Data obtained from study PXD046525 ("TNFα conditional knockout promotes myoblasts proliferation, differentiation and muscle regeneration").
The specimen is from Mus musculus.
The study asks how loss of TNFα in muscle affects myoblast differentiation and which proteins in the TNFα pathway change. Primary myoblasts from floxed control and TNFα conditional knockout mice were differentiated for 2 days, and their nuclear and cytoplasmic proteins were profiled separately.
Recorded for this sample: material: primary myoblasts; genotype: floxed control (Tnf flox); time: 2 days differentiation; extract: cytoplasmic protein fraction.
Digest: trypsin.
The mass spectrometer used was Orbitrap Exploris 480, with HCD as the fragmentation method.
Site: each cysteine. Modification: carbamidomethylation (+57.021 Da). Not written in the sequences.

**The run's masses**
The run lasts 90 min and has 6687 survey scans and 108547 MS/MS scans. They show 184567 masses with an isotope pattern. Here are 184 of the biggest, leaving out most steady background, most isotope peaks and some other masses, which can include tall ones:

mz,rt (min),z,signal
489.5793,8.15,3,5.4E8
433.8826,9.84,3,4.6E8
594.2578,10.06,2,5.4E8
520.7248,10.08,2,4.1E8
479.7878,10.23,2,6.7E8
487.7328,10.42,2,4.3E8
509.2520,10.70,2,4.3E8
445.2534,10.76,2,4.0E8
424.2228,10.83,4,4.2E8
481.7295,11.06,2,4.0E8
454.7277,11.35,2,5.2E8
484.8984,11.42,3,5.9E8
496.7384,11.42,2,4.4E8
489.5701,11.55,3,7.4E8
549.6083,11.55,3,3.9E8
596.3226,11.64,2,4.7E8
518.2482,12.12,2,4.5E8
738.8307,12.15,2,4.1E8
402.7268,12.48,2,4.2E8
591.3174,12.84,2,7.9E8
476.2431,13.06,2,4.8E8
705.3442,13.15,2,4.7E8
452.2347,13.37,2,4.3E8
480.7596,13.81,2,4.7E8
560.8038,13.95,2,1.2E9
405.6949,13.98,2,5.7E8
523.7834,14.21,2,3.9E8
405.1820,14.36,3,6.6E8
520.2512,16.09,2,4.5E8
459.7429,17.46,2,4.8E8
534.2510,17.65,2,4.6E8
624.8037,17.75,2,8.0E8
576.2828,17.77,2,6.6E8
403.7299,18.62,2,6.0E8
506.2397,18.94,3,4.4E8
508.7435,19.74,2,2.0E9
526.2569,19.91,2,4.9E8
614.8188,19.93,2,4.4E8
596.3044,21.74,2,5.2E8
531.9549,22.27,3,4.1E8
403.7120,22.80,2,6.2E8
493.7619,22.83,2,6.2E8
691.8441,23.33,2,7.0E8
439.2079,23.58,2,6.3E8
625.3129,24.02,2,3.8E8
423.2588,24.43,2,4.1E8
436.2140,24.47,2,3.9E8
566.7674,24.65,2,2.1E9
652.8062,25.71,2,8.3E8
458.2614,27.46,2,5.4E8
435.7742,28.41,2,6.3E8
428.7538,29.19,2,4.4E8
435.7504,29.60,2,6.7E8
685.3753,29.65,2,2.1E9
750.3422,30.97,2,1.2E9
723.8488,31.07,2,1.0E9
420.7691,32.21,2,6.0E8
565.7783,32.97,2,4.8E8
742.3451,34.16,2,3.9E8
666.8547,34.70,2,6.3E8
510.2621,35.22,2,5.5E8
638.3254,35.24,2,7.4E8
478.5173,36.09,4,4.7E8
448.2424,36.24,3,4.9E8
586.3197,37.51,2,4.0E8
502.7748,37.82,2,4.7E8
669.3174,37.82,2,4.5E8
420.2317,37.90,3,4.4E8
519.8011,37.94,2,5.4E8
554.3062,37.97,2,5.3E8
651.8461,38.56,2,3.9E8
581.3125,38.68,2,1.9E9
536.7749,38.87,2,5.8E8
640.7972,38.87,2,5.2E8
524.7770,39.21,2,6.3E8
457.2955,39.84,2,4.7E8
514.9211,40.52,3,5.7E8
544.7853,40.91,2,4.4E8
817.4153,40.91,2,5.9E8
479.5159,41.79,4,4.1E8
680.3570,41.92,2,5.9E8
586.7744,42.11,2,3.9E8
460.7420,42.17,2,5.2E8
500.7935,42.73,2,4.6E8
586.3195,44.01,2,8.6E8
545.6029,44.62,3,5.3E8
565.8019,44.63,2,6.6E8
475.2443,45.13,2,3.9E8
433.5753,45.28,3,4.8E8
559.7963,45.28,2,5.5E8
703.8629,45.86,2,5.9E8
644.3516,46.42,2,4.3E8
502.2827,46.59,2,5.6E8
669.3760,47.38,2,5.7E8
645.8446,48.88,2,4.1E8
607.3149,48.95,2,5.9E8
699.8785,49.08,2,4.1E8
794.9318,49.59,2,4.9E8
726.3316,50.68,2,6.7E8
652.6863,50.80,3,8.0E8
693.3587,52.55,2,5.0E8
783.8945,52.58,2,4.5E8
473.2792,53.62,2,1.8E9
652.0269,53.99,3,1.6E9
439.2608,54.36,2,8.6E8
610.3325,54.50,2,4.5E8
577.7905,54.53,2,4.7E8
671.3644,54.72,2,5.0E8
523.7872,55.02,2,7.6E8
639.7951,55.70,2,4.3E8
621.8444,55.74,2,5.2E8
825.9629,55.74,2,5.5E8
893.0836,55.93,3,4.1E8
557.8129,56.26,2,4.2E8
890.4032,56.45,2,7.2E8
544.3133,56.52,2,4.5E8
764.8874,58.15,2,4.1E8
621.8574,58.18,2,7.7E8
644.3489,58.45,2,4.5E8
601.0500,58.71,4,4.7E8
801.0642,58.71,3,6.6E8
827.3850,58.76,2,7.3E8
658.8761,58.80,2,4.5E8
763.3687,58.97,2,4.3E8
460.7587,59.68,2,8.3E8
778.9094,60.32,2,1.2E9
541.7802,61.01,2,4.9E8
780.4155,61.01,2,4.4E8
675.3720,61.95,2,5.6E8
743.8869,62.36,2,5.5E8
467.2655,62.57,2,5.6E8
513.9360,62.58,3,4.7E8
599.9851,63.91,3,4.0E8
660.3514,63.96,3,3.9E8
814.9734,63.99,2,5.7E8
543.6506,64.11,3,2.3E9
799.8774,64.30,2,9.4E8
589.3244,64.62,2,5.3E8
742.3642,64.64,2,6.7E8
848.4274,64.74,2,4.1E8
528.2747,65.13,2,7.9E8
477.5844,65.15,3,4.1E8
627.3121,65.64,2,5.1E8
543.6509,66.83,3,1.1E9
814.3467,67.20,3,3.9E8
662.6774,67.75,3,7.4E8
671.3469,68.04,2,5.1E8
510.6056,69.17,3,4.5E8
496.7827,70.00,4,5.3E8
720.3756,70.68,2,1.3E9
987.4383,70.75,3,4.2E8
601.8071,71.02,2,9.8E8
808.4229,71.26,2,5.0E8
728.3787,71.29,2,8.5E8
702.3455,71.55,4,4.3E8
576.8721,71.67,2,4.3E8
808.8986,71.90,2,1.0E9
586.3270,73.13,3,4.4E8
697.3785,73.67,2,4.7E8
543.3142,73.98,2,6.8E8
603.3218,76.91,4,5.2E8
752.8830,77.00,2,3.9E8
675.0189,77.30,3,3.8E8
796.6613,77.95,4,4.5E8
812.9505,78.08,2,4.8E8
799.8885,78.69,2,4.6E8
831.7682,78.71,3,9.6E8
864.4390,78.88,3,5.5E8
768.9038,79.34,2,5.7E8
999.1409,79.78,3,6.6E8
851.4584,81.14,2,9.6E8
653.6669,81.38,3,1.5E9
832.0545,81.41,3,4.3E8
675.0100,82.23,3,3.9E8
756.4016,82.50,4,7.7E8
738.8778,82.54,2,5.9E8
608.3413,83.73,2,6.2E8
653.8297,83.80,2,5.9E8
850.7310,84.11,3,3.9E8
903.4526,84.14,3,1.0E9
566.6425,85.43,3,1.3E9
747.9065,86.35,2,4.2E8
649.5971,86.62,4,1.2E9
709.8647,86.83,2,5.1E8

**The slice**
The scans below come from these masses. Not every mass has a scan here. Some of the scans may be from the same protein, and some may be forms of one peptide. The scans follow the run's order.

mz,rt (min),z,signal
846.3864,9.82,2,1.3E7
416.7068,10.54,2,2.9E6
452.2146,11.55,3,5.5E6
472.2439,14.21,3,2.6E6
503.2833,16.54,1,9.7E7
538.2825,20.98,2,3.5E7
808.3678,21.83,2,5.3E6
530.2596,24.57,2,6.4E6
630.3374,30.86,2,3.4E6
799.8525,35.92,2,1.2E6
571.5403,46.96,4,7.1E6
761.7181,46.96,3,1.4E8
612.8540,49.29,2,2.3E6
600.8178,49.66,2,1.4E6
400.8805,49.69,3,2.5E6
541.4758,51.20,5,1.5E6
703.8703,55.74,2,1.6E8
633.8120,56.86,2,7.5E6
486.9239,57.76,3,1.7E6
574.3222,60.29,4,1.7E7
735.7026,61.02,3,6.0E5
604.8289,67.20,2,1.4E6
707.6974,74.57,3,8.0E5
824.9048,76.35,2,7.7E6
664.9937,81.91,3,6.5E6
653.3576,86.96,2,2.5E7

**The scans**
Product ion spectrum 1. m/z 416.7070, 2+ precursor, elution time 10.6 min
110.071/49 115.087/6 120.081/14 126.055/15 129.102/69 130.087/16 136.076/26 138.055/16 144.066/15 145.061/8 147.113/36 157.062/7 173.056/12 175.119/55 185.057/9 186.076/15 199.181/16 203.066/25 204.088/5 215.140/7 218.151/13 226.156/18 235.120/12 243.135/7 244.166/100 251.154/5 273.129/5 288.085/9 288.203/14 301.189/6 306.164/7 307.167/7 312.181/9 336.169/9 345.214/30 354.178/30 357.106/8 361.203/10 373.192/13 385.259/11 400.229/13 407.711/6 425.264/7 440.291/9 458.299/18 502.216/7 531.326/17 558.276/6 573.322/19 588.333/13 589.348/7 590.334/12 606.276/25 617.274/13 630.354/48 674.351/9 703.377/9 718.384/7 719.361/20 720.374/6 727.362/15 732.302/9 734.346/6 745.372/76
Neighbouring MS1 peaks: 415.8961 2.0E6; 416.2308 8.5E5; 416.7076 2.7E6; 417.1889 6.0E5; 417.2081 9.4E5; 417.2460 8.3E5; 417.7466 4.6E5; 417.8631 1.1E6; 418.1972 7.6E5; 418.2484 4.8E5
Matched peaks: 244.17 is y2, 745.37 is y7, 129.10 is y1-18, 630.35 is y6, 147.11 is y1, 345.21 is y3, 203.07 is b2, 573.32 is y5, 226.16 is y2-18, 458.30 is y4, 130.09 is y1-17, 727.36 is y7-18, 373.19 is y7^2+, 440.29 is y4-18, 185.06 is b2-18, 288.09 is int N[Deamidated]GD, 357.11 is b4-18, 307.17 is y6-17^2+
Interpretation: SN[Deamidated]GDLTPK (confidence 98%)
Protein: MARCKS-related protein (Marcksl1, P28667)

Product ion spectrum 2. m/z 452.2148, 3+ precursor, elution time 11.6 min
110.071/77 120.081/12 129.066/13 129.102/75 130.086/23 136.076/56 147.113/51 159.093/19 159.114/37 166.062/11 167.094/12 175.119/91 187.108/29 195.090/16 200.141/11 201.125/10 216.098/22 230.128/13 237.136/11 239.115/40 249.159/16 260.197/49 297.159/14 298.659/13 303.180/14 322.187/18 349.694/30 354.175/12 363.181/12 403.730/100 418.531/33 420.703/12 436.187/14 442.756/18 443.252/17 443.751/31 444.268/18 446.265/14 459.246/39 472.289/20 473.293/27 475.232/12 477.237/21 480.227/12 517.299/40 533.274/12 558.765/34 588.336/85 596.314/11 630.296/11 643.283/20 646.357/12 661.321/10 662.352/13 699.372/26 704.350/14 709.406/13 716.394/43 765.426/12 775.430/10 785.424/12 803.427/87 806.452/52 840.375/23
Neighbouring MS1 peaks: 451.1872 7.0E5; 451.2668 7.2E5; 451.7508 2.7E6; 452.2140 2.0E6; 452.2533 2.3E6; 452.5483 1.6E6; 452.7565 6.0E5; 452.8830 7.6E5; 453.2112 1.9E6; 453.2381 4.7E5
Matched peaks: 175.12 is y1, 110.07 is immonium H, 136.08 is immonium Y, 239.12 is b2, 459.25 is y3, 558.77 is y8^2+, 418.53 is y9^3+, 840.38 is y6, 477.24 is y7^2+, 322.19 is y2, 230.13 is y3^2+, 298.66 is y4^2+, 354.18 is y5-18^2+, 120.08 is immonium F, 363.18 is y5^2+, 630.30 is b5, 596.31 is y4
Interpretation: THYLDEHHFR (confidence 99%)
Protein: tRNA pseudouridine synthase Pus10 (Pus10, Q9D3U0)
Another precursor seems to contribute: VSQAAADLK (2+), giving 147.11 is y1, 187.11 is b2, 260.20 is y2, 446.27 is y4, 517.30 is y5, 588.34 is y6, 716.39 is y7, 803.43 is y8

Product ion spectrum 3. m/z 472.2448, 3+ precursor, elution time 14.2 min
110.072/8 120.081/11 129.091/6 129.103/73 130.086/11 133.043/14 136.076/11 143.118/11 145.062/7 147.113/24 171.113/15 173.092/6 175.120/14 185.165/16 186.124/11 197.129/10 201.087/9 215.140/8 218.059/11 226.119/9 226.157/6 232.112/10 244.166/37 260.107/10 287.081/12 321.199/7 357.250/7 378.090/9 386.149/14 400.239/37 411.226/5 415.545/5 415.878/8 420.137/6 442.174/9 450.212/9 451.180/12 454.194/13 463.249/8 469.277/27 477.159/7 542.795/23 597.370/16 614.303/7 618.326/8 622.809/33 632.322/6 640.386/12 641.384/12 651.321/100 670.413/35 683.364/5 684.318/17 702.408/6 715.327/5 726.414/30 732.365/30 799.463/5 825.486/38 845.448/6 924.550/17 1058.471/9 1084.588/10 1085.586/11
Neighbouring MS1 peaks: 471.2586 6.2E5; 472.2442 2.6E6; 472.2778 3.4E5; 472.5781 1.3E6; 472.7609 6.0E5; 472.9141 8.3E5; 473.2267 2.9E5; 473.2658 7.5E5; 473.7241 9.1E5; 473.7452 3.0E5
Matched peaks: 651.32 is y11^2+, 129.10 is y1-18, 825.49 is y7, 244.17 is y2, 622.81 is y10^2+, 726.41 is y6, 469.28 is y4, 147.11 is y1, 542.80 is y9^2+, 924.55 is y8, 597.37 is y5, 171.11 is b2, 133.04 is immonium C(cam), 218.06 is int GC, 130.09 is y1-17, 1085.59 is y9 isotope, 143.12 is a2, 1084.59 is y9, 232.11 is int CV-28, 260.11 is int CV, 226.12 is int PQ, 378.09 is int GCC, 415.88 is y10^3+ isotope, 477.16 is int GCCV, 614.30 is y10-17^2+, 420.14 is int CCV, 226.16 is y2-18, 415.55 is y10^3+
Interpretation: LGCCVVEKPQPK (confidence 99%)
Protein: CDC42 small effector protein 1 (Cdc42se1, Q8BHL7)

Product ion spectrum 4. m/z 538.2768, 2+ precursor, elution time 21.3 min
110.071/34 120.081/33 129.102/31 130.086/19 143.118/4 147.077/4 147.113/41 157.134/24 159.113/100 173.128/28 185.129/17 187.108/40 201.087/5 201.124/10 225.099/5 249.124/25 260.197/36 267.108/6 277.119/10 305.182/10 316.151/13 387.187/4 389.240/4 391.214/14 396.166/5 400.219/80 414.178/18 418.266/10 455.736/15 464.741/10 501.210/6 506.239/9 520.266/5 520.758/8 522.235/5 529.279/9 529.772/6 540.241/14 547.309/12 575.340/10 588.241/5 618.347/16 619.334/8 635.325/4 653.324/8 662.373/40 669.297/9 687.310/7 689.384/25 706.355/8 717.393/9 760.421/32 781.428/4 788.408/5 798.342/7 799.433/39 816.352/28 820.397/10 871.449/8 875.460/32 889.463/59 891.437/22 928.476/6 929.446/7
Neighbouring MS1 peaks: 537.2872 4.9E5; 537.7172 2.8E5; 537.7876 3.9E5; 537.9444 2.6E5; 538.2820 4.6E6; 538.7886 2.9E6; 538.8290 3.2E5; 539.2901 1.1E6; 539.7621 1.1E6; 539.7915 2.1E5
Matched peaks: 159.11 is int SV-28, 400.22 is y7^2+, 147.11 is y1, 662.37 is y6, 187.11 is int SV, 799.43 is y7, 260.20 is y2, 110.07 is immonium H, 120.08 is immonium F, 129.10 is y1-18, 816.35 is b7, 249.12 is a2, 130.09 is y1-17, 414.18 is b3, 455.74 is y8-18^2+, 391.21 is y7-18^2+, 316.15 is int SVE, 575.34 is y5, 464.74 is y8^2+, 277.12 is b2, 669.30 is b6-18, 798.34 is b7-18, 687.31 is b6, 929.45 is b8, 267.11 is int EH, 928.48 is y8, 501.21 is b4, 396.17 is b3-18, 225.10 is int HS, 588.24 is b5, 389.24 is y3, 781.43 is y7-18
Interpretation: FEHSSVELK (confidence 99%)
Protein: S-formylglutathione hydrolase (Esd, Q9R0P3)

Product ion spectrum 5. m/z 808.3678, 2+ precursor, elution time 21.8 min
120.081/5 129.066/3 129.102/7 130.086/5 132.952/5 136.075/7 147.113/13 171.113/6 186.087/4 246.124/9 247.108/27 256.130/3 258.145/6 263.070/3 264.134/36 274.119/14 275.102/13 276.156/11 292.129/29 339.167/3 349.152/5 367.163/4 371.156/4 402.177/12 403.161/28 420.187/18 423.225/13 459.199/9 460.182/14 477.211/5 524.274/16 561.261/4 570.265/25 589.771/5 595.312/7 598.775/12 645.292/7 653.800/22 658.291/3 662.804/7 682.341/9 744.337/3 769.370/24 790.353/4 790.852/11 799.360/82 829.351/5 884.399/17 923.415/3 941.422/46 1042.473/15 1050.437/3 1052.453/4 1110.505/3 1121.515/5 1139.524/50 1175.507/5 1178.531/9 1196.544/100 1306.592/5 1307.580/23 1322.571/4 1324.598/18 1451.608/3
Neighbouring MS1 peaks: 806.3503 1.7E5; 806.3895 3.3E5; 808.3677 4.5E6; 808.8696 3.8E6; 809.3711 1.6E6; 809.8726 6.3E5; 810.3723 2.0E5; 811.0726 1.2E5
Matched peaks: 1196.54 is y12, 799.36 is precursor-18^2+, 1139.52 is y11, 941.42 is y9, 264.13 is a2, 292.13 is b2, 403.16 is b3-17, 570.27 is y11^2+, 769.37 is y7, 1307.58 is y13-17, 653.80 is y13-18^2+, 1324.60 is y13, 420.19 is b3, 884.40 is y8, 524.27 is y4, 1042.47 is y10, 460.18 is b4-17, 274.12 is b2-18, 275.10 is b2-17, 423.23 is y3, 147.11 is y1, 598.78 is y12^2+, 402.18 is b3-18, 276.16 is y2, 459.20 is b4-18, 682.34 is y6, 1178.53 is y12-18, 595.31 is y5, 662.80 is y13^2+, 136.08 is immonium Y, 129.10 is y1-18, 258.15 is y2-18, 120.08 is immonium F, 1306.59 is y13-18, 829.35 is b8-18, 349.15 is int YQG, 589.77 is y12-18^2+, 1175.51 is b12-18, 130.09 is y1-17, 1121.52 is y11-18, 477.21 is b4, 186.09 is int QG, 371.16 is int PTGD, 1322.57 is b13-18, 561.26 is y11-18^2+, 744.34 is y14^2+, 923.42 is y9-18, 256.13 is int GPT, 1451.61 is b14-18
Interpretation: QYQGPTGDSSATFEK (confidence 99%)
Protein: Amino acid transporter (Slc1a5, Q3UFR4)

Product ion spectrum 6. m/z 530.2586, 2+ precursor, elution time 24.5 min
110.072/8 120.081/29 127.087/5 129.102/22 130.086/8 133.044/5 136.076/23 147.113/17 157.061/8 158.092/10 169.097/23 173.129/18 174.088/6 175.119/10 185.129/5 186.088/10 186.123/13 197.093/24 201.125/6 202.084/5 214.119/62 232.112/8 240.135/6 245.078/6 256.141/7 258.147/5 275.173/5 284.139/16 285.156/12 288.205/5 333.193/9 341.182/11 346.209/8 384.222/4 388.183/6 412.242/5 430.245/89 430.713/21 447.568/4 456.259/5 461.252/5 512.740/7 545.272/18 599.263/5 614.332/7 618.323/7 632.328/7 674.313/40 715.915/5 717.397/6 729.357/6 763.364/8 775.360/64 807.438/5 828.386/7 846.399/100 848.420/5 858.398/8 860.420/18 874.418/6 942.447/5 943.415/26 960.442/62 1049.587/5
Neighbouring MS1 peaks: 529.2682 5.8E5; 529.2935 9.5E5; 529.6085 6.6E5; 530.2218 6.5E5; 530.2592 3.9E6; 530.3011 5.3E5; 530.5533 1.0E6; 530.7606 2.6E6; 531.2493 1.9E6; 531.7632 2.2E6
Matched peaks: 846.40 is y7, 430.25 is y3, 775.36 is y6, 214.12 is b2, 960.44 is y8, 674.31 is y5, 943.42 is y8-17, 197.09 is b2-17, 129.10 is y1-18, 545.27 is y4, 147.11 is y1, 284.14 is int PW, 186.12 is a2, 285.16 is b3, 158.09 is int NA-28, 186.09 is int NA, 333.19 is y2, 130.09 is y1-17, 828.39 is y7-18, 245.08 is int ED, 388.18 is y6^2+
Interpretation: VNATEDPWK (confidence 99%)
Protein: S-formylglutathione hydrolase (Esd, Q9R0P3)

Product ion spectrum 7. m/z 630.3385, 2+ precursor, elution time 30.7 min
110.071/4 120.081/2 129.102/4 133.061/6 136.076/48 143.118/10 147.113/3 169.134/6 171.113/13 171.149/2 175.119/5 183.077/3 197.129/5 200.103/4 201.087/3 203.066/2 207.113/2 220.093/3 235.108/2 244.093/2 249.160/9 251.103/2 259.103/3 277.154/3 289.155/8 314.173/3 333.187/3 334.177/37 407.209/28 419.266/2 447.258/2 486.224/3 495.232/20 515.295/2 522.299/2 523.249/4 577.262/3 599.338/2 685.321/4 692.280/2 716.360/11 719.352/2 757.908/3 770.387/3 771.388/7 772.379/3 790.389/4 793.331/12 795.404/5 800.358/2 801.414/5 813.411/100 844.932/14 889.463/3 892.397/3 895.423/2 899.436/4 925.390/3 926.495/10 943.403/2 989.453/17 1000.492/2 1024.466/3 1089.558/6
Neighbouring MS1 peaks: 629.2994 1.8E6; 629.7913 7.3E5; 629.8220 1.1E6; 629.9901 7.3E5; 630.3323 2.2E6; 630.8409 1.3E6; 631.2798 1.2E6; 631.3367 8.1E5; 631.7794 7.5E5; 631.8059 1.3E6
Matched peaks: 813.41 is y8, 136.08 is immonium Y, 334.18 is b3, 407.21 is y8^2+, 171.11 is b2, 716.36 is y7, 143.12 is a2, 926.50 is y9, 249.16 is int YL-28, 1089.56 is y10, 795.40 is y8-18, 129.10 is y1-18, 200.10 is int QA, 523.25 is int PPQAE, 277.15 is int YL, 147.11 is y1, 201.09 is int AE, 183.08 is int AE-18, 447.26 is b4, 419.27 is a4
Interpretation: AVYLPPQAESGK (confidence 75%)
Protein: S-formylglutathione hydrolase (Esd, Q9R0P3), if the peptide is right

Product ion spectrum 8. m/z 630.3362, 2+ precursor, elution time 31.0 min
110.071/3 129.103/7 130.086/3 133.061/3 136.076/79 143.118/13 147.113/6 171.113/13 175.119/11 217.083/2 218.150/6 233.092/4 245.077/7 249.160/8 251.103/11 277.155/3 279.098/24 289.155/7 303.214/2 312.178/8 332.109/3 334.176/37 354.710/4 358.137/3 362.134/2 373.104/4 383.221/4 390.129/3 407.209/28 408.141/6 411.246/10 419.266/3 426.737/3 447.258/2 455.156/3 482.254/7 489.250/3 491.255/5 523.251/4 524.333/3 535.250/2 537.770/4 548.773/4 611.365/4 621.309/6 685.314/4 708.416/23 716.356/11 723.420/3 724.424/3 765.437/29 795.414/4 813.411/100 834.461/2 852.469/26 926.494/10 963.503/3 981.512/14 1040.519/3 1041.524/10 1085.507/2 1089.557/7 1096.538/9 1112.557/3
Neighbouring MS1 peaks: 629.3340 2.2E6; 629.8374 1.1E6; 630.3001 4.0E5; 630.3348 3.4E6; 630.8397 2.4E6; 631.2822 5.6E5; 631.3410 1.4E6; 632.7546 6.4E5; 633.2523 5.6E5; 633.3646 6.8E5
Matched peaks: 813.41 is y8, 136.08 is immonium Y, 334.18 is b3, 407.21 is y8^2+, 171.11 is b2, 143.12 is a2, 716.36 is y7, 926.49 is y9, 1096.54 is b11-17, 249.16 is int YL-28, 129.10 is y1-18, 1089.56 is y10, 147.11 is y1, 523.25 is int PPQAE, 277.16 is int YL, 130.09 is y1-17, 419.27 is a4, 217.08 is int ES, 447.26 is b4
Interpretation: AVYLPPQAESGK (confidence 99%)
Protein: S-formylglutathione hydrolase (Esd, Q9R0P3)

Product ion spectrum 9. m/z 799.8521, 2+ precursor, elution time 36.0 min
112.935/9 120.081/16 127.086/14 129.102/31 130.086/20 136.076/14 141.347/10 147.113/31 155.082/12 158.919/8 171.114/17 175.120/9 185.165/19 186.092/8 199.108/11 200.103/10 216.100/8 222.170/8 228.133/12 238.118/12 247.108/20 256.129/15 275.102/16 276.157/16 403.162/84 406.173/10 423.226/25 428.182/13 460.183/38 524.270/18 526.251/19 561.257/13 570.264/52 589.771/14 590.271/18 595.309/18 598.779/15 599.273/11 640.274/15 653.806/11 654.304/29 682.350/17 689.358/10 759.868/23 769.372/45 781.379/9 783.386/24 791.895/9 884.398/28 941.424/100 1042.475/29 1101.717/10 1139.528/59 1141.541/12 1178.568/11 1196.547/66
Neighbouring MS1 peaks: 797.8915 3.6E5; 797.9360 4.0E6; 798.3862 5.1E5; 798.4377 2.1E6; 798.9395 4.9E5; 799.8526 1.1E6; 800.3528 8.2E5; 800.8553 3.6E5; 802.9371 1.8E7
Against scan 5, the neutral mass is about 17.03 Da lighter. Recurring here: that scan's y7, y8, y9, y10, y11, y11^2+, y12 and y12^2+. Moved by the same mass: scan 5's b2 to 275.10, b3 to 403.16, b4 to 460.18.
Matched peaks: 941.42 is y9, 403.16 is b3, 1196.55 is y12, 1139.53 is y11, 570.26 is y11^2+, 769.37 is y7, 460.18 is b4, 129.10 is y1-18, 147.11 is y1, 1042.48 is y10, 654.30 is y13-17^2+, 884.40 is y8, 423.23 is y3, 130.09 is y1-17, 247.11 is a2, 595.31 is y5, 524.27 is y4, 590.27 is y12-17^2+, 682.35 is y6, 171.11 is int PT-28, 275.10 is b2, 120.08 is immonium F, 276.16 is y2, 640.27 is b6-18, 598.78 is y12^2+, 256.13 is int GPT, 127.09 is int GP-28, 136.08 is immonium Y, 589.77 is y12-18^2+, 561.26 is y11-18^2+, 238.12 is int GPT-18, 155.08 is int GP, 653.81 is y13-18^2+, 199.11 is int PT
Interpretation: [Gln->pyro-Glu]-QYQGPTGDSSATFEK (confidence 99%)
Protein: Amino acid transporter (Slc1a5, Q3UFR4)

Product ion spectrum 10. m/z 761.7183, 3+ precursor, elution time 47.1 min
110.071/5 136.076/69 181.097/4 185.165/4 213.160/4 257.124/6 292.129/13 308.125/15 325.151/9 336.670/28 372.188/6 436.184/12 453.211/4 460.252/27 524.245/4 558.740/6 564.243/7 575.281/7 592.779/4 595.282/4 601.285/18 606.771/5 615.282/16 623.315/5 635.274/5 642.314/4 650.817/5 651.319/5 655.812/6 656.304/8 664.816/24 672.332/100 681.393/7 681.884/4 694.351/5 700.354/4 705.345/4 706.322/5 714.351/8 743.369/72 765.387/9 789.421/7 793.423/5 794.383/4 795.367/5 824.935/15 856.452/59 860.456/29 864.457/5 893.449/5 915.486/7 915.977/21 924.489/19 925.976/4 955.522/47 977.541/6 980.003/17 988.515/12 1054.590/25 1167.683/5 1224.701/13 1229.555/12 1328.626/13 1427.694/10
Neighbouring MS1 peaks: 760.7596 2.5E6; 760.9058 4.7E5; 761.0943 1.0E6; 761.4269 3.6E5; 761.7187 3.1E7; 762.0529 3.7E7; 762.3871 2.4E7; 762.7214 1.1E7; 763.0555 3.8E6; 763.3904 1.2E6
Matched peaks: 672.33 is y6, 743.37 is y7, 136.08 is immonium Y, 856.45 is y8, 955.52 is y9, 860.46 is y17^2+, 336.67 is y6^2+, 460.25 is y4, 1054.59 is y10, 664.82 is b13^2+, 915.98 is y18-17^2+, 924.49 is y18^2+, 980.00 is y19-17^2+, 615.28 is b12^2+, 824.94 is y16^2+, 308.13 is b3, 292.13 is int YQ, 1328.63 is b13, 1224.70 is y12, 436.18 is b4, 988.52 is y19^2+, 1229.56 is b12, 1427.69 is b14, 714.35 is b14^2+, 656.30 is b13-17^2+, 915.49 is y18-18^2+, 564.24 is b5, 789.42 is y15^2+, 575.28 is y5, 558.74 is b11^2+, 372.19 is y7^2+, 257.12 is int QQ, 655.81 is b13-18^2+, 706.32 is b7, 635.27 is b6, 110.07 is immonium H, 1167.68 is y11, 606.77 is b12-17^2+, 213.16 is int LV, 705.35 is b14-18^2+, 185.17 is int LV-28
Interpretation: SGYQQAASEHGLVVIAPDTSPR (confidence 99%)
Protein: S-formylglutathione hydrolase (Esd, Q9R0P3)

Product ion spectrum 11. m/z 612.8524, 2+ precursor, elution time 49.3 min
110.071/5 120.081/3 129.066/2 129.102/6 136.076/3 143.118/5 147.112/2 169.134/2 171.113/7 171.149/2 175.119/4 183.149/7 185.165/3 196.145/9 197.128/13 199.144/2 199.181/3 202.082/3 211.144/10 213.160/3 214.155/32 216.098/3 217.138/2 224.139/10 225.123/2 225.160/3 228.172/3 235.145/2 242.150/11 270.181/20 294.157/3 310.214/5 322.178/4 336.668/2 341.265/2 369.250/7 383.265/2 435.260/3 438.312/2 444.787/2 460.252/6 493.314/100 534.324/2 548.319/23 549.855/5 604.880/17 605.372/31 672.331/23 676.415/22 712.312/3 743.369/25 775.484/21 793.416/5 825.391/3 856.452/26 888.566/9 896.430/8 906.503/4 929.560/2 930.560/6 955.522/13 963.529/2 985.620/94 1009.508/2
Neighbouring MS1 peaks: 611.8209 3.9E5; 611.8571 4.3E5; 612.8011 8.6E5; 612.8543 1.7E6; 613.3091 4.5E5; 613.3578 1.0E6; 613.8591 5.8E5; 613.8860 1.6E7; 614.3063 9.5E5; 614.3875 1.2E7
Against scan 10, the neutral mass is about 1058.44 Da lighter. Shared peaks include that scan's y4, y6, y6^2+, y7, y8 and y9. Shifted by that mass: scan 10's b12 to 171.11 (b2 here), b13 to 270.18 (b3 here), b14 to 369.25 (b4 here).
Matched peaks: 856.45 is y8, 743.37 is y7, 672.33 is y6, 270.18 is b3, 955.52 is y9, 369.25 is b4, 171.11 is b2, 460.25 is y4, 143.12 is a2, 175.12 is y1, 336.67 is y6^2+, 383.27 is int VVIA
Interpretation: GLVVIAPDTSPR (confidence 99%)
Protein: S-formylglutathione hydrolase (Esd, Q9R0P3)

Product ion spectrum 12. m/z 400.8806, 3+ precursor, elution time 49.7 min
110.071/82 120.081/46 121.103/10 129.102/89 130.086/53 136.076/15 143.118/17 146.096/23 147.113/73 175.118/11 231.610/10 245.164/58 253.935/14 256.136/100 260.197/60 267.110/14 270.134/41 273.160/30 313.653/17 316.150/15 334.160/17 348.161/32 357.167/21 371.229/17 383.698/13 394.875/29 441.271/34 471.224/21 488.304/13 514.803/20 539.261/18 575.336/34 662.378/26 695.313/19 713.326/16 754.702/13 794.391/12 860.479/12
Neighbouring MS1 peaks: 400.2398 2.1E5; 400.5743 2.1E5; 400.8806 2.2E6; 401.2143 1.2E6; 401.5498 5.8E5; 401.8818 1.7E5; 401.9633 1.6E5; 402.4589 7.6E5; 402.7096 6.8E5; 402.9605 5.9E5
Against scan 4, this peptide measures about 125.08 Da heavier. Recurring here: that scan's y1, y2, y5 and y6. Shifted by that mass: that scan's b3 to 539.26 (b4 here), b5 to 713.33 (b6 here).
Matched peaks: 129.10 is y1-18, 110.07 is immonium H, 147.11 is y1, 260.20 is y2, 245.16 is a2, 130.09 is y1-17, 120.08 is immonium F, 270.13 is b4^2+, 575.34 is y5, 348.16 is b6-18^2+, 273.16 is b2, 394.88 is precursor-18^3+, 662.38 is y6, 357.17 is b6^2+, 471.22 is b8^2+, 695.31 is b6-18, 539.26 is b4, 313.65 is b5^2+, 371.23 is y3-18, 713.33 is b6, 316.15 is int SVE, 267.11 is int EH, 488.30 is y4, 794.39 is b7-18
Interpretation: [Delta:H(2)C(2)]-VFEHSSVELK (confidence 90%)
Protein: S-formylglutathione hydrolase (Esd, Q9R0P3)

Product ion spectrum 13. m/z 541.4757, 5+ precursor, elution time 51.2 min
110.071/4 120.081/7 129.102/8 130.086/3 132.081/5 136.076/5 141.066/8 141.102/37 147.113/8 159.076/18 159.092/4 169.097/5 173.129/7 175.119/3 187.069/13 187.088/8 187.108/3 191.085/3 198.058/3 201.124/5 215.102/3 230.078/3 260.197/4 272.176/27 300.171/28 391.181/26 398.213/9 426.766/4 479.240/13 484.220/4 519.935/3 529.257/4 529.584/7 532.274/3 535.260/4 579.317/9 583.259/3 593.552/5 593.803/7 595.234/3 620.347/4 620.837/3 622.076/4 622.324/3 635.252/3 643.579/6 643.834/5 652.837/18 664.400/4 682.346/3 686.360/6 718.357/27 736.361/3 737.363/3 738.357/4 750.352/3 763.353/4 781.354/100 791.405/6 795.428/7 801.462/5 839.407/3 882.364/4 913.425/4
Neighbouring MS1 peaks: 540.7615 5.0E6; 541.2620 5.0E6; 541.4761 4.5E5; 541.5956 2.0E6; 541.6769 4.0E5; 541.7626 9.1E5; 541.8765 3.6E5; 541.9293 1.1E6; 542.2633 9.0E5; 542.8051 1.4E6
Matched peaks: 479.24 is b10-18^2+, 147.11 is y1, 129.10 is y1-18, 120.08 is immonium F, 173.13 is a2, 686.36 is b7, 201.12 is b2, 136.08 is immonium Y, 260.20 is y2, 130.09 is y1-17, 532.27 is y9-17^2+
Interpretation: SLRGTGNTSTDGSYKPSFLTDQELK isolated at M+1 (confidence 30%)

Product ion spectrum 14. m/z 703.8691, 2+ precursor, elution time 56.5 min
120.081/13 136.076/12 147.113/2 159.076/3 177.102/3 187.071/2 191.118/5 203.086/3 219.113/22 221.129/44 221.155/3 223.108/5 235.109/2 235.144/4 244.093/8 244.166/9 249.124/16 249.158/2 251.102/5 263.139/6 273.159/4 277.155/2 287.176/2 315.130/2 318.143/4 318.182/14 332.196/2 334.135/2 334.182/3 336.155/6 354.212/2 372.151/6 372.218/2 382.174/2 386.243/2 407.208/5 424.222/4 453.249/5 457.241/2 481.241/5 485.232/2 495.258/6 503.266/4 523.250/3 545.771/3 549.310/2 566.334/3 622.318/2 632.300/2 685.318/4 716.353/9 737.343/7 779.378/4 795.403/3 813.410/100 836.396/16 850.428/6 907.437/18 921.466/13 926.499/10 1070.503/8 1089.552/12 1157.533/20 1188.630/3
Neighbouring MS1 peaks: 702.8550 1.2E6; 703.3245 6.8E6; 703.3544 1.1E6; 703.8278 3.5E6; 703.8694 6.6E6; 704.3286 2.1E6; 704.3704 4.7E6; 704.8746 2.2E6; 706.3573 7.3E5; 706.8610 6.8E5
Relative to scan 8, this peptide measures about 147.07 Da heavier. Shared peaks include scan 8's y1, y7, y8, y8^2+, y9 and y10. Shifted by that mass: that scan's b2 to 318.18 (b3 here), b3 to 481.24 (b4 here).
Matched peaks: 813.41 is y8, 219.11 is b2, 318.18 is b3, 120.08 is immonium F, 1089.55 is y10, 136.08 is immonium Y, 926.50 is y9, 716.35 is y7, 263.14 is int VY, 191.12 is a2, 407.21 is y8^2+, 481.24 is b4, 453.25 is a4, 235.14 is int VY-28, 273.16 is y3-18, 1188.63 is y11, 523.25 is int PPQAE, 795.40 is y8-18, 277.16 is int YL, 147.11 is y1, 249.16 is int YL-28
Interpretation: FAVYLPPQAESGK (confidence 99%)
Protein: S-formylglutathione hydrolase (Esd, Q9R0P3)
Another precursor seems to contribute: TFSYAGFEMQPK (2+), giving 244.17 is y2, 249.12 is b2, 336.16 is b3, 503.27 is y4, 779.38 is y6, 836.40 is y7, 907.44 is y8, 1070.50 is y9, 1157.53 is y10

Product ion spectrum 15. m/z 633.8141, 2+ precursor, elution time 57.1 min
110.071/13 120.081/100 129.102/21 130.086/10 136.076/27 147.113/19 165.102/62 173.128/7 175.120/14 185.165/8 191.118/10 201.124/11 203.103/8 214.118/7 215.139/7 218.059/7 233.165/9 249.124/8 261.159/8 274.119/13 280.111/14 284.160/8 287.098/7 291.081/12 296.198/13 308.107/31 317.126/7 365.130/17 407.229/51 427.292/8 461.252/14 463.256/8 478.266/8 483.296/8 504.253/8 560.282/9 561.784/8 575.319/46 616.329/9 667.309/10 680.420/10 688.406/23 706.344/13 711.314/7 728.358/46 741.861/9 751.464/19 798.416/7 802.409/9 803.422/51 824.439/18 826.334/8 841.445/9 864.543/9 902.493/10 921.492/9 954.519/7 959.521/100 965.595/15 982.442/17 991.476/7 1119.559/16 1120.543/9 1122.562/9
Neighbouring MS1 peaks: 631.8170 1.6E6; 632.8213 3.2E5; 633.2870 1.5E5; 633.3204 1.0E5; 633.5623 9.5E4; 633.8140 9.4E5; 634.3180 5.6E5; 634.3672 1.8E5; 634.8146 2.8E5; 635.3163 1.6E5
Matched peaks: 959.52 is y9, 120.08 is immonium F, 803.42 is y7, 407.23 is y3, 575.32 is y5, 308.11 is b2, 136.08 is immonium Y, 688.41 is y6, 129.10 is y1-18, 147.11 is y1, 365.13 is b3, 1119.56 is y10, 280.11 is a2, 902.49 is y8, 130.09 is y1-17, 560.28 is y10^2+, 478.27 is y4, 218.06 is int CG, 317.13 is int CGV
Interpretation: FCGVDLPAPYK (confidence 99%)
Protein: tRNA pseudouridine synthase Pus10 (Pus10, Q9D3U0)

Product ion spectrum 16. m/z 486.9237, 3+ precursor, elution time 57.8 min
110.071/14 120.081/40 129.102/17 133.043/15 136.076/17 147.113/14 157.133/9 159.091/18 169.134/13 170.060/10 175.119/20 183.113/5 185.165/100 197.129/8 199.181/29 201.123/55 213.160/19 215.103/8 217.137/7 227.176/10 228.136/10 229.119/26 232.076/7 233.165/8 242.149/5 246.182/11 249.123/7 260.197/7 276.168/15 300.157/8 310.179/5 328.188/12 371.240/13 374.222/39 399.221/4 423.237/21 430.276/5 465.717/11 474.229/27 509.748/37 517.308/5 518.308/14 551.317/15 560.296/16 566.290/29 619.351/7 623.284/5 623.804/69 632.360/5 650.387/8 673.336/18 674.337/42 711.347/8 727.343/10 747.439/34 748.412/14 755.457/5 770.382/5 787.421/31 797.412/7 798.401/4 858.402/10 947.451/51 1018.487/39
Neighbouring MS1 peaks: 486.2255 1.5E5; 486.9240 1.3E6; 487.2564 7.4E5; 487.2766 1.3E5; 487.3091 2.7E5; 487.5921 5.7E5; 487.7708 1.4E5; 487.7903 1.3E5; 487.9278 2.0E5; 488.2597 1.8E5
Matched peaks: 185.17 is a2, 623.80 is y10^2+, 201.12 is int DL-28, 947.45 is y7, 674.34 is y5, 120.08 is immonium F, 1018.49 is y8, 509.75 is y8^2+, 787.42 is y6, 566.29 is y9^2+, 474.23 is y7^2+, 229.12 is int DL, 423.24 is y3, 175.12 is y1, 213.16 is b2, 673.34 is y11^2+, 560.30 is y4, 133.04 is immonium C(cam), 276.17 is y2, 110.07 is immonium H, 328.19 is b3, 465.72 is y7-17^2+, 228.14 is int LN, 215.10 is int VD, 300.16 is int DLA, 232.08 is int AC, 249.12 is int FT, 310.18 is b3-18, 399.22 is int VDLA
Interpretation: IVDLACLNHFTR (confidence 99%)
Protein: Checkpoint protein HUS1 (Hus1, Q8BQY8)

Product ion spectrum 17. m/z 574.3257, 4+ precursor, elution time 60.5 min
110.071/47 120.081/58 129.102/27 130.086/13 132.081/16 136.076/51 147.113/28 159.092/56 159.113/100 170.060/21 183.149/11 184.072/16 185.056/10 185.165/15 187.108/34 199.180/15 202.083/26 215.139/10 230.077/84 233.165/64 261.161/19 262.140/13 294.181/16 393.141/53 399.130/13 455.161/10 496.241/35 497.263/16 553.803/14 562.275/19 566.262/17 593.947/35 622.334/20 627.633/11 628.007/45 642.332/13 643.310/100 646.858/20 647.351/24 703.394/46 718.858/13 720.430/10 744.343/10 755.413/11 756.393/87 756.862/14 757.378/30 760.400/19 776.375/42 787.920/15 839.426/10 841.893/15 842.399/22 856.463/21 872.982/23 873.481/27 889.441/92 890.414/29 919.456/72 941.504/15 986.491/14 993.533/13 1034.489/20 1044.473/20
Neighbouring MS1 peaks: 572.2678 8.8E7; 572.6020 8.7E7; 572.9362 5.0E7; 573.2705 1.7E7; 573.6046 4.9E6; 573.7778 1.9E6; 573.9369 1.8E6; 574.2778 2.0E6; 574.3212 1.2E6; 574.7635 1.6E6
Matched peaks: 159.11 is a2, 110.07 is immonium H, 703.39 is y19^3+, 628.01 is y17^3+, 187.11 is b2, 873.48 is y16^2+ isotope, 872.98 is y16^2+, 856.46 is y7, 646.86 is y11^2+, 497.26 is y8^2+, 787.92 is y14^2+, 941.50 is y17^2+, 553.80 is y9^2+, 993.53 is y8, 262.14 is y4-18^2+, 642.33 is y5, 755.41 is y6, 839.43 is y7-17, 720.43 is b7
Interpretation: SVIIHGIGPQSVLHTLTQHTR (confidence 99%)
Protein: WD repeat, SAM and U-box domain-containing protein 1 (Wdsub1, Q9D0I6)

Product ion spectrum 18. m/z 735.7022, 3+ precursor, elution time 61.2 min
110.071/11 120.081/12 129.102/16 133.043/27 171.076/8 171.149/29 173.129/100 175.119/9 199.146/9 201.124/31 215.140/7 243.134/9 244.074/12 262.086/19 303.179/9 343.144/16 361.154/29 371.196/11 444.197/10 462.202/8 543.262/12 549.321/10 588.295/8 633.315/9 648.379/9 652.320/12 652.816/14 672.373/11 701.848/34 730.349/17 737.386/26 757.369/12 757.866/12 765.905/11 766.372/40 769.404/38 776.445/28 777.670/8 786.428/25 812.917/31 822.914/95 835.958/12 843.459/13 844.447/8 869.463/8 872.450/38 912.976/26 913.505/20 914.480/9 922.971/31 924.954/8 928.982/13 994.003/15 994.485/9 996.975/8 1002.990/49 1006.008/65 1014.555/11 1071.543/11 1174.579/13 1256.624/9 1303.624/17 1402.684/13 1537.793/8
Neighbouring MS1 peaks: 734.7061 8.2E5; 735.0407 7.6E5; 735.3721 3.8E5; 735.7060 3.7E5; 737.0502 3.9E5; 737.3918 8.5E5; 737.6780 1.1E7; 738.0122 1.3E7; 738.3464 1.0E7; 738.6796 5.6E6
Matched peaks: 173.13 is a2, 822.91 is y15^2+, 1002.99 is y18^2+, 766.37 is y14^2+, 872.45 is y16^2+, 701.85 is y13^2+, 201.12 is b2, 922.97 is y17^2+, 361.15 is b3, 776.45 is y8, 133.04 is immonium C(cam), 913.51 is y9, 262.09 is int CT, 1303.62 is y12, 343.14 is b3-18, 652.82 is y12^2+ isotope, 1174.58 is y11, 1402.68 is y13, 757.87 is y14-17^2+, 244.07 is int CT-18, 120.08 is immonium F, 757.37 is y14-18^2+, 543.26 is b5-18, 652.32 is y12^2+, 1014.56 is y10, 110.07 is immonium H, 549.32 is y5, 444.20 is b4-18, 648.38 is y6, 243.13 is int LE, 175.12 is y1, 994.49 is y18-17^2+, 303.18 is y3, 462.20 is b4, 215.14 is int LE-28
Interpretation: TVCTVLEVECTHGAVFVAGR (confidence 99%)
Protein: tRNA pseudouridine synthase Pus10 (Pus10, Q9D3U0)

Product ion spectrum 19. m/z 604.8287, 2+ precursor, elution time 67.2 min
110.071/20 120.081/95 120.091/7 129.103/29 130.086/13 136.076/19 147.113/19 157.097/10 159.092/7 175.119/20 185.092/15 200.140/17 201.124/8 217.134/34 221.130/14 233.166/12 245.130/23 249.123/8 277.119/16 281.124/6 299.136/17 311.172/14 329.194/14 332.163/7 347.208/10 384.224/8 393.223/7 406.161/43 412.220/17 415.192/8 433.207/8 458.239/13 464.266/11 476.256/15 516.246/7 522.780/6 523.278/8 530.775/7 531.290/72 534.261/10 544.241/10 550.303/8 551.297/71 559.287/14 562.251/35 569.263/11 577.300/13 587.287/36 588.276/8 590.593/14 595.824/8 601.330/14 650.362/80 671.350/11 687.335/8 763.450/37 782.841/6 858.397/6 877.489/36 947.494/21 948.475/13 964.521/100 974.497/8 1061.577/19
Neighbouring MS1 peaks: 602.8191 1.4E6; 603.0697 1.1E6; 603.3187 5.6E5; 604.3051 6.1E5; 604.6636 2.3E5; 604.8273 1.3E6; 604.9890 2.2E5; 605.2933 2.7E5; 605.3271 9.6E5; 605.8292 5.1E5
Matched peaks: 964.52 is y9, 120.08 is immonium F, 650.36 is y6, 531.29 is y10^2+, 551.30 is y5, 763.45 is y7, 877.49 is y8, 217.13 is a2, 245.13 is b2, 947.49 is y9-17, 175.12 is y1, 1061.58 is y10, 412.22 is int PSNL, 299.14 is int PSN, 185.09 is int PS, 559.29 is b5, 464.27 is y4, 534.26 is y5-17, 157.10 is int PS-28, 595.82 is precursor-18^2+, 523.28 is y10-17^2+ isotope, 332.16 is b3, 393.22 is y3, 281.12 is int PSN-18, 522.78 is y10-17^2+
Interpretation: FPSNLVSAAFR (confidence 99%)
Protein: Amino acid transporter (Slc1a5, Q3UFR4)

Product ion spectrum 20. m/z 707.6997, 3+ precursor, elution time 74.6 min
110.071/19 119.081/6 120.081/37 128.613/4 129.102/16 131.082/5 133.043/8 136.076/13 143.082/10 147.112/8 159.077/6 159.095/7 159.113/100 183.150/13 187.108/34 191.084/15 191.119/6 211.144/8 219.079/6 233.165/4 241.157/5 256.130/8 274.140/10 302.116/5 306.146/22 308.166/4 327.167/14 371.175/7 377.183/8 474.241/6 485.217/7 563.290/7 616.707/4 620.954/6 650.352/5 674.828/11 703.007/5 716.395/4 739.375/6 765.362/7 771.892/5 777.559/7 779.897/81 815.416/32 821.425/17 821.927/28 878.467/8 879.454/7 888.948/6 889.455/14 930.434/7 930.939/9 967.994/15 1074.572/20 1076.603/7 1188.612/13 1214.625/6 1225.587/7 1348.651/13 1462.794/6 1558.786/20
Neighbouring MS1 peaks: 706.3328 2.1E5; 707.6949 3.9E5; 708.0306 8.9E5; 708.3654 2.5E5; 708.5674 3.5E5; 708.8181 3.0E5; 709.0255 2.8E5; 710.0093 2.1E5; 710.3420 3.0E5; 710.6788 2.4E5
Matched peaks: 159.11 is a2, 779.90 is y13^2+, 120.08 is immonium F, 187.11 is b2, 815.42 is y14^2+, 306.15 is int SAF, 1558.79 is y13, 1074.57 is y9, 129.10 is y1-18, 967.99 is y17^2+, 327.17 is b4-18, 183.15 is int PI-28, 1348.65 is y11, 1188.61 is y10, 674.83 is y11^2+, 274.14 is b3, 211.14 is int PI, 256.13 is b3-18, 147.11 is y1, 133.04 is immonium C(cam), 377.18 is int SAFA, 878.47 is y7, 563.29 is b6, 765.36 is y6, 1225.59 is b12-18, 485.22 is int PICN, 371.18 is int PIC, 159.08 is int SA, 888.95 is y15^2+, 474.24 is b5-18, 131.08 is int SA-28
Interpretation: SVSAFAPICNPVLCSWGKK (confidence 90%)
Protein: S-formylglutathione hydrolase (Esd, Q9R0P3)

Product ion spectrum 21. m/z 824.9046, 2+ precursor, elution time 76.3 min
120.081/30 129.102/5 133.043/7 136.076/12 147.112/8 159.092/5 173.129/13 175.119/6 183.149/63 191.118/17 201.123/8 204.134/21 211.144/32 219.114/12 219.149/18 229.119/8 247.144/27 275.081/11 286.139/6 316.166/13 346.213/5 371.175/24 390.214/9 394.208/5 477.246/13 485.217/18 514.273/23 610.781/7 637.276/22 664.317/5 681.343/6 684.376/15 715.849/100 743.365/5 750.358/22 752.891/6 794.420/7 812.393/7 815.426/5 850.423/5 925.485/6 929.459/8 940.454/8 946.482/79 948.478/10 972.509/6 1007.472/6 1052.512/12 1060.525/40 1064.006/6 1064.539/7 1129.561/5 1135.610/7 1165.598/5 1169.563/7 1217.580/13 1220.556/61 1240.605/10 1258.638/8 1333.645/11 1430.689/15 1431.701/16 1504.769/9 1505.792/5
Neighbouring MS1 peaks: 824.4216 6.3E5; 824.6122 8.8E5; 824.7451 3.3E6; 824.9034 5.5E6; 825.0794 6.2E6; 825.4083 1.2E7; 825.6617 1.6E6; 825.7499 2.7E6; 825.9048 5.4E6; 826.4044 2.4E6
Matched peaks: 715.85 is y12^2+, 946.48 is y8, 183.15 is int PI-28, 1220.56 is y10, 1060.53 is y9, 211.14 is int PI, 120.08 is immonium F, 371.18 is int PIC, 637.28 is y5, 750.36 is y6, 204.13 is y2, 485.22 is int PICN, 191.12 is a2, 1431.70 is y12 isotope, 1430.69 is y12, 477.25 is y4, 316.17 is b3, 219.11 is b2, 1333.65 is y11, 275.08 is int CN, 390.21 is y3, 929.46 is y8-17, 147.11 is y1, 610.78 is y10^2+, 133.04 is immonium C(cam), 681.34 is int PICNPV, 129.10 is y1-18, 159.09 is immonium W
Interpretation: FAPICNPVLCSWGK (confidence 99%)
Protein: S-formylglutathione hydrolase (Esd, Q9R0P3)

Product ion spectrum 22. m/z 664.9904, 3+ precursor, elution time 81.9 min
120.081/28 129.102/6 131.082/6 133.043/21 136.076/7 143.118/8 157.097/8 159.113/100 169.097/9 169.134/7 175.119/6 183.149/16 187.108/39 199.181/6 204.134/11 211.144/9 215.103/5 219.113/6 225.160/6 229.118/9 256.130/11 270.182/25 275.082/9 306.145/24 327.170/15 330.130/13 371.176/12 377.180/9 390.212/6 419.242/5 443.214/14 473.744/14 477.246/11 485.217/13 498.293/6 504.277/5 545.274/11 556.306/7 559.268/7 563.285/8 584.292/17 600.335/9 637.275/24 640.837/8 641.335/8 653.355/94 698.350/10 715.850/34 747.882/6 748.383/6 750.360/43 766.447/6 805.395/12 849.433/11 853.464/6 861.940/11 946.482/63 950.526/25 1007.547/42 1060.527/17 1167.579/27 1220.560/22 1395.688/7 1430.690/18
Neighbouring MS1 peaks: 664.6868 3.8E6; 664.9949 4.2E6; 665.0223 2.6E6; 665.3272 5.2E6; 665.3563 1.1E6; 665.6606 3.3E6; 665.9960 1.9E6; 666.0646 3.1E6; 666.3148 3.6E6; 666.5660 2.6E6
Relative to scan 20, the neutral mass is about 128.13 Da lighter. The peaks in common include scan 20's b2 and b6. Shifted by that mass, divided by the ion's charge: that scan's y13^2+ to 715.85 (y12^2+ here).
Matched peaks: 159.11 is a2, 946.48 is y8, 750.36 is y6, 187.11 is b2, 715.85 is y12^2+, 120.08 is immonium F, 306.15 is int SAF, 637.28 is y5, 1220.56 is y10, 133.04 is immonium C(cam), 1430.69 is y12, 1060.53 is y9, 183.15 is int PI-28, 327.17 is b4-18, 473.74 is y8^2+, 485.22 is int PICN, 371.18 is int PIC, 545.27 is b6-18, 849.43 is y7, 477.25 is y4, 204.13 is y2, 256.13 is b3-18, 275.08 is int CN, 211.14 is int PI, 169.10 is b2-18, 377.18 is int SAFA, 563.29 is b6, 129.10 is y1-18, 219.11 is int AF, 390.21 is y3
Interpretation: SVSAFAPICNPVLCSWGK (confidence 90%)
Protein: S-formylglutathione hydrolase (Esd, Q9R0P3)
Another precursor seems to contribute: VGILDVDLCGPSIPHMLR (3+), giving 157.10 is b2, 175.12 is y1, 270.18 is b3, 419.24 is y3, 498.29 is b5, 556.31 is y4, 653.36 is y5, 950.53 is y8, 1007.55 is y9, 1167.58 is y10, 1395.69 is y12

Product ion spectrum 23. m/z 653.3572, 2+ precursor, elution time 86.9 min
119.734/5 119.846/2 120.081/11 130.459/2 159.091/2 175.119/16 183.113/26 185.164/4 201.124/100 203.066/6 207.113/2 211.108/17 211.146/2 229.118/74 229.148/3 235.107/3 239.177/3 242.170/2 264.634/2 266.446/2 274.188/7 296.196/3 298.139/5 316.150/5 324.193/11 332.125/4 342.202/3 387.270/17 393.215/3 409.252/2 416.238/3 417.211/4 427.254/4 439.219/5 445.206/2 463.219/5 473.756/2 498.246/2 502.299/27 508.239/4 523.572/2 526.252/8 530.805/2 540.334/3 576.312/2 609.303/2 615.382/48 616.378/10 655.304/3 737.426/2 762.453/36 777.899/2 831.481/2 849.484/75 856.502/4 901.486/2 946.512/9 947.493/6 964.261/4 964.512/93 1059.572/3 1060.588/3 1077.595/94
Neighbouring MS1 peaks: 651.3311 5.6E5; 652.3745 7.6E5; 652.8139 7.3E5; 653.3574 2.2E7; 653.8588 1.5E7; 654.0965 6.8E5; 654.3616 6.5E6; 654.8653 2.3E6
Matched peaks: 201.12 is a2, 1077.60 is y9, 964.51 is y8, 849.48 is y7, 229.12 is b2, 615.38 is y5, 762.45 is y6, 502.30 is y4, 387.27 is y3, 211.11 is b2-18, 175.12 is y1, 324.19 is b3-18, 120.08 is immonium F, 526.25 is b5-18, 274.19 is y2, 203.07 is int DS, 947.49 is y8-17, 316.15 is int LDS, 439.22 is b4-18, 298.14 is int LDS-18, 463.22 is int LDSF, 235.11 is int SF, 416.24 is y7-18^2+, 342.20 is b3, 831.48 is y7-18, 207.11 is int SF-28, 473.76 is y8-18^2+
Interpretation: EVLDSFLDLVR (confidence 99%)
Protein: Amino acid transporter (Slc1a5, Q3UFR4)

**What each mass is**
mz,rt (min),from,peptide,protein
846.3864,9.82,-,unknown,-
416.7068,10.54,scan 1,SN[Deamidated]GDLTPK,Marcksl1
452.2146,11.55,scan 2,THYLDEHHFR,Pus10
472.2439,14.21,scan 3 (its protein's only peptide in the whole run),LGCCVVEKPQPK,Cdc42se1 (rests on one peptide)
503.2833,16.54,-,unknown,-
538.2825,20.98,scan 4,FEHSSVELK,Esd
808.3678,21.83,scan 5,QYQGPTGDSSATFEK,Slc1a5
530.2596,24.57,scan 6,VNATEDPWK,Esd
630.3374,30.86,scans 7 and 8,AVYLPPQAESGK,Esd
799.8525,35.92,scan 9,[Gln->pyro-Glu]-QYQGPTGDSSATFEK,Slc1a5
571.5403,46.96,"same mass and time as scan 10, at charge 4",SGYQQAASEHGLVVIAPDTSPR,Esd
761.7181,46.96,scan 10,SGYQQAASEHGLVVIAPDTSPR,Esd
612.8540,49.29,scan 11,GLVVIAPDTSPR,Esd
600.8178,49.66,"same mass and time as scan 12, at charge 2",[Delta:H(2)C(2)]-VFEHSSVELK,Esd
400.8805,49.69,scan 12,[Delta:H(2)C(2)]-VFEHSSVELK,Esd
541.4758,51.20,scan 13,SLRGTGNTSTDGSYKPSFLTDQELK isolated at M+1 (only a guess),-
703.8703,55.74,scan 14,FAVYLPPQAESGK,Esd
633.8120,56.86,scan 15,FCGVDLPAPYK,Pus10
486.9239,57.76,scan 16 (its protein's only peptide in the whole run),IVDLACLNHFTR,Hus1 (rests on one peptide)
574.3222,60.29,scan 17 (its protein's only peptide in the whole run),SVIIHGIGPQSVLHTLTQHTR,Wdsub1 (rests on one peptide)
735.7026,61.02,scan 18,TVCTVLEVECTHGAVFVAGR,Pus10
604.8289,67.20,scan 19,FPSNLVSAAFR,Slc1a5
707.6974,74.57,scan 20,SVSAFAPICNPVLCSWGKK,Esd
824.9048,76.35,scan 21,FAPICNPVLCSWGK,Esd
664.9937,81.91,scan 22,SVSAFAPICNPVLCSWGK,Esd
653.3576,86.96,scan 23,EVLDSFLDLVR,Slc1a5

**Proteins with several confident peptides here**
- Scans 2, 15 and 18: 3 peptides of tRNA pseudouridine synthase Pus10 (Pus10, Q9D3U0). These scans cover residues 28-38, 272-291 and 464-473 of its 527 residues.
- Scans 4, 6, 8, 10, 11, 12, 14, 20, 21 and 22: 10 peptides of S-formylglutathione hydrolase (Esd, Q9R0P3). These scans cover residues 18-27, 32-44, 65-86, 107-115 and 168-186 of its 282 residues. Scan 7 may belong here too.
- Scans 5, 9, 19 and 23: 3 peptides of Amino acid transporter (Slc1a5, Q3UFR4). These scans cover residues 182-192, 195-205 and 537-551 of its 555 residues.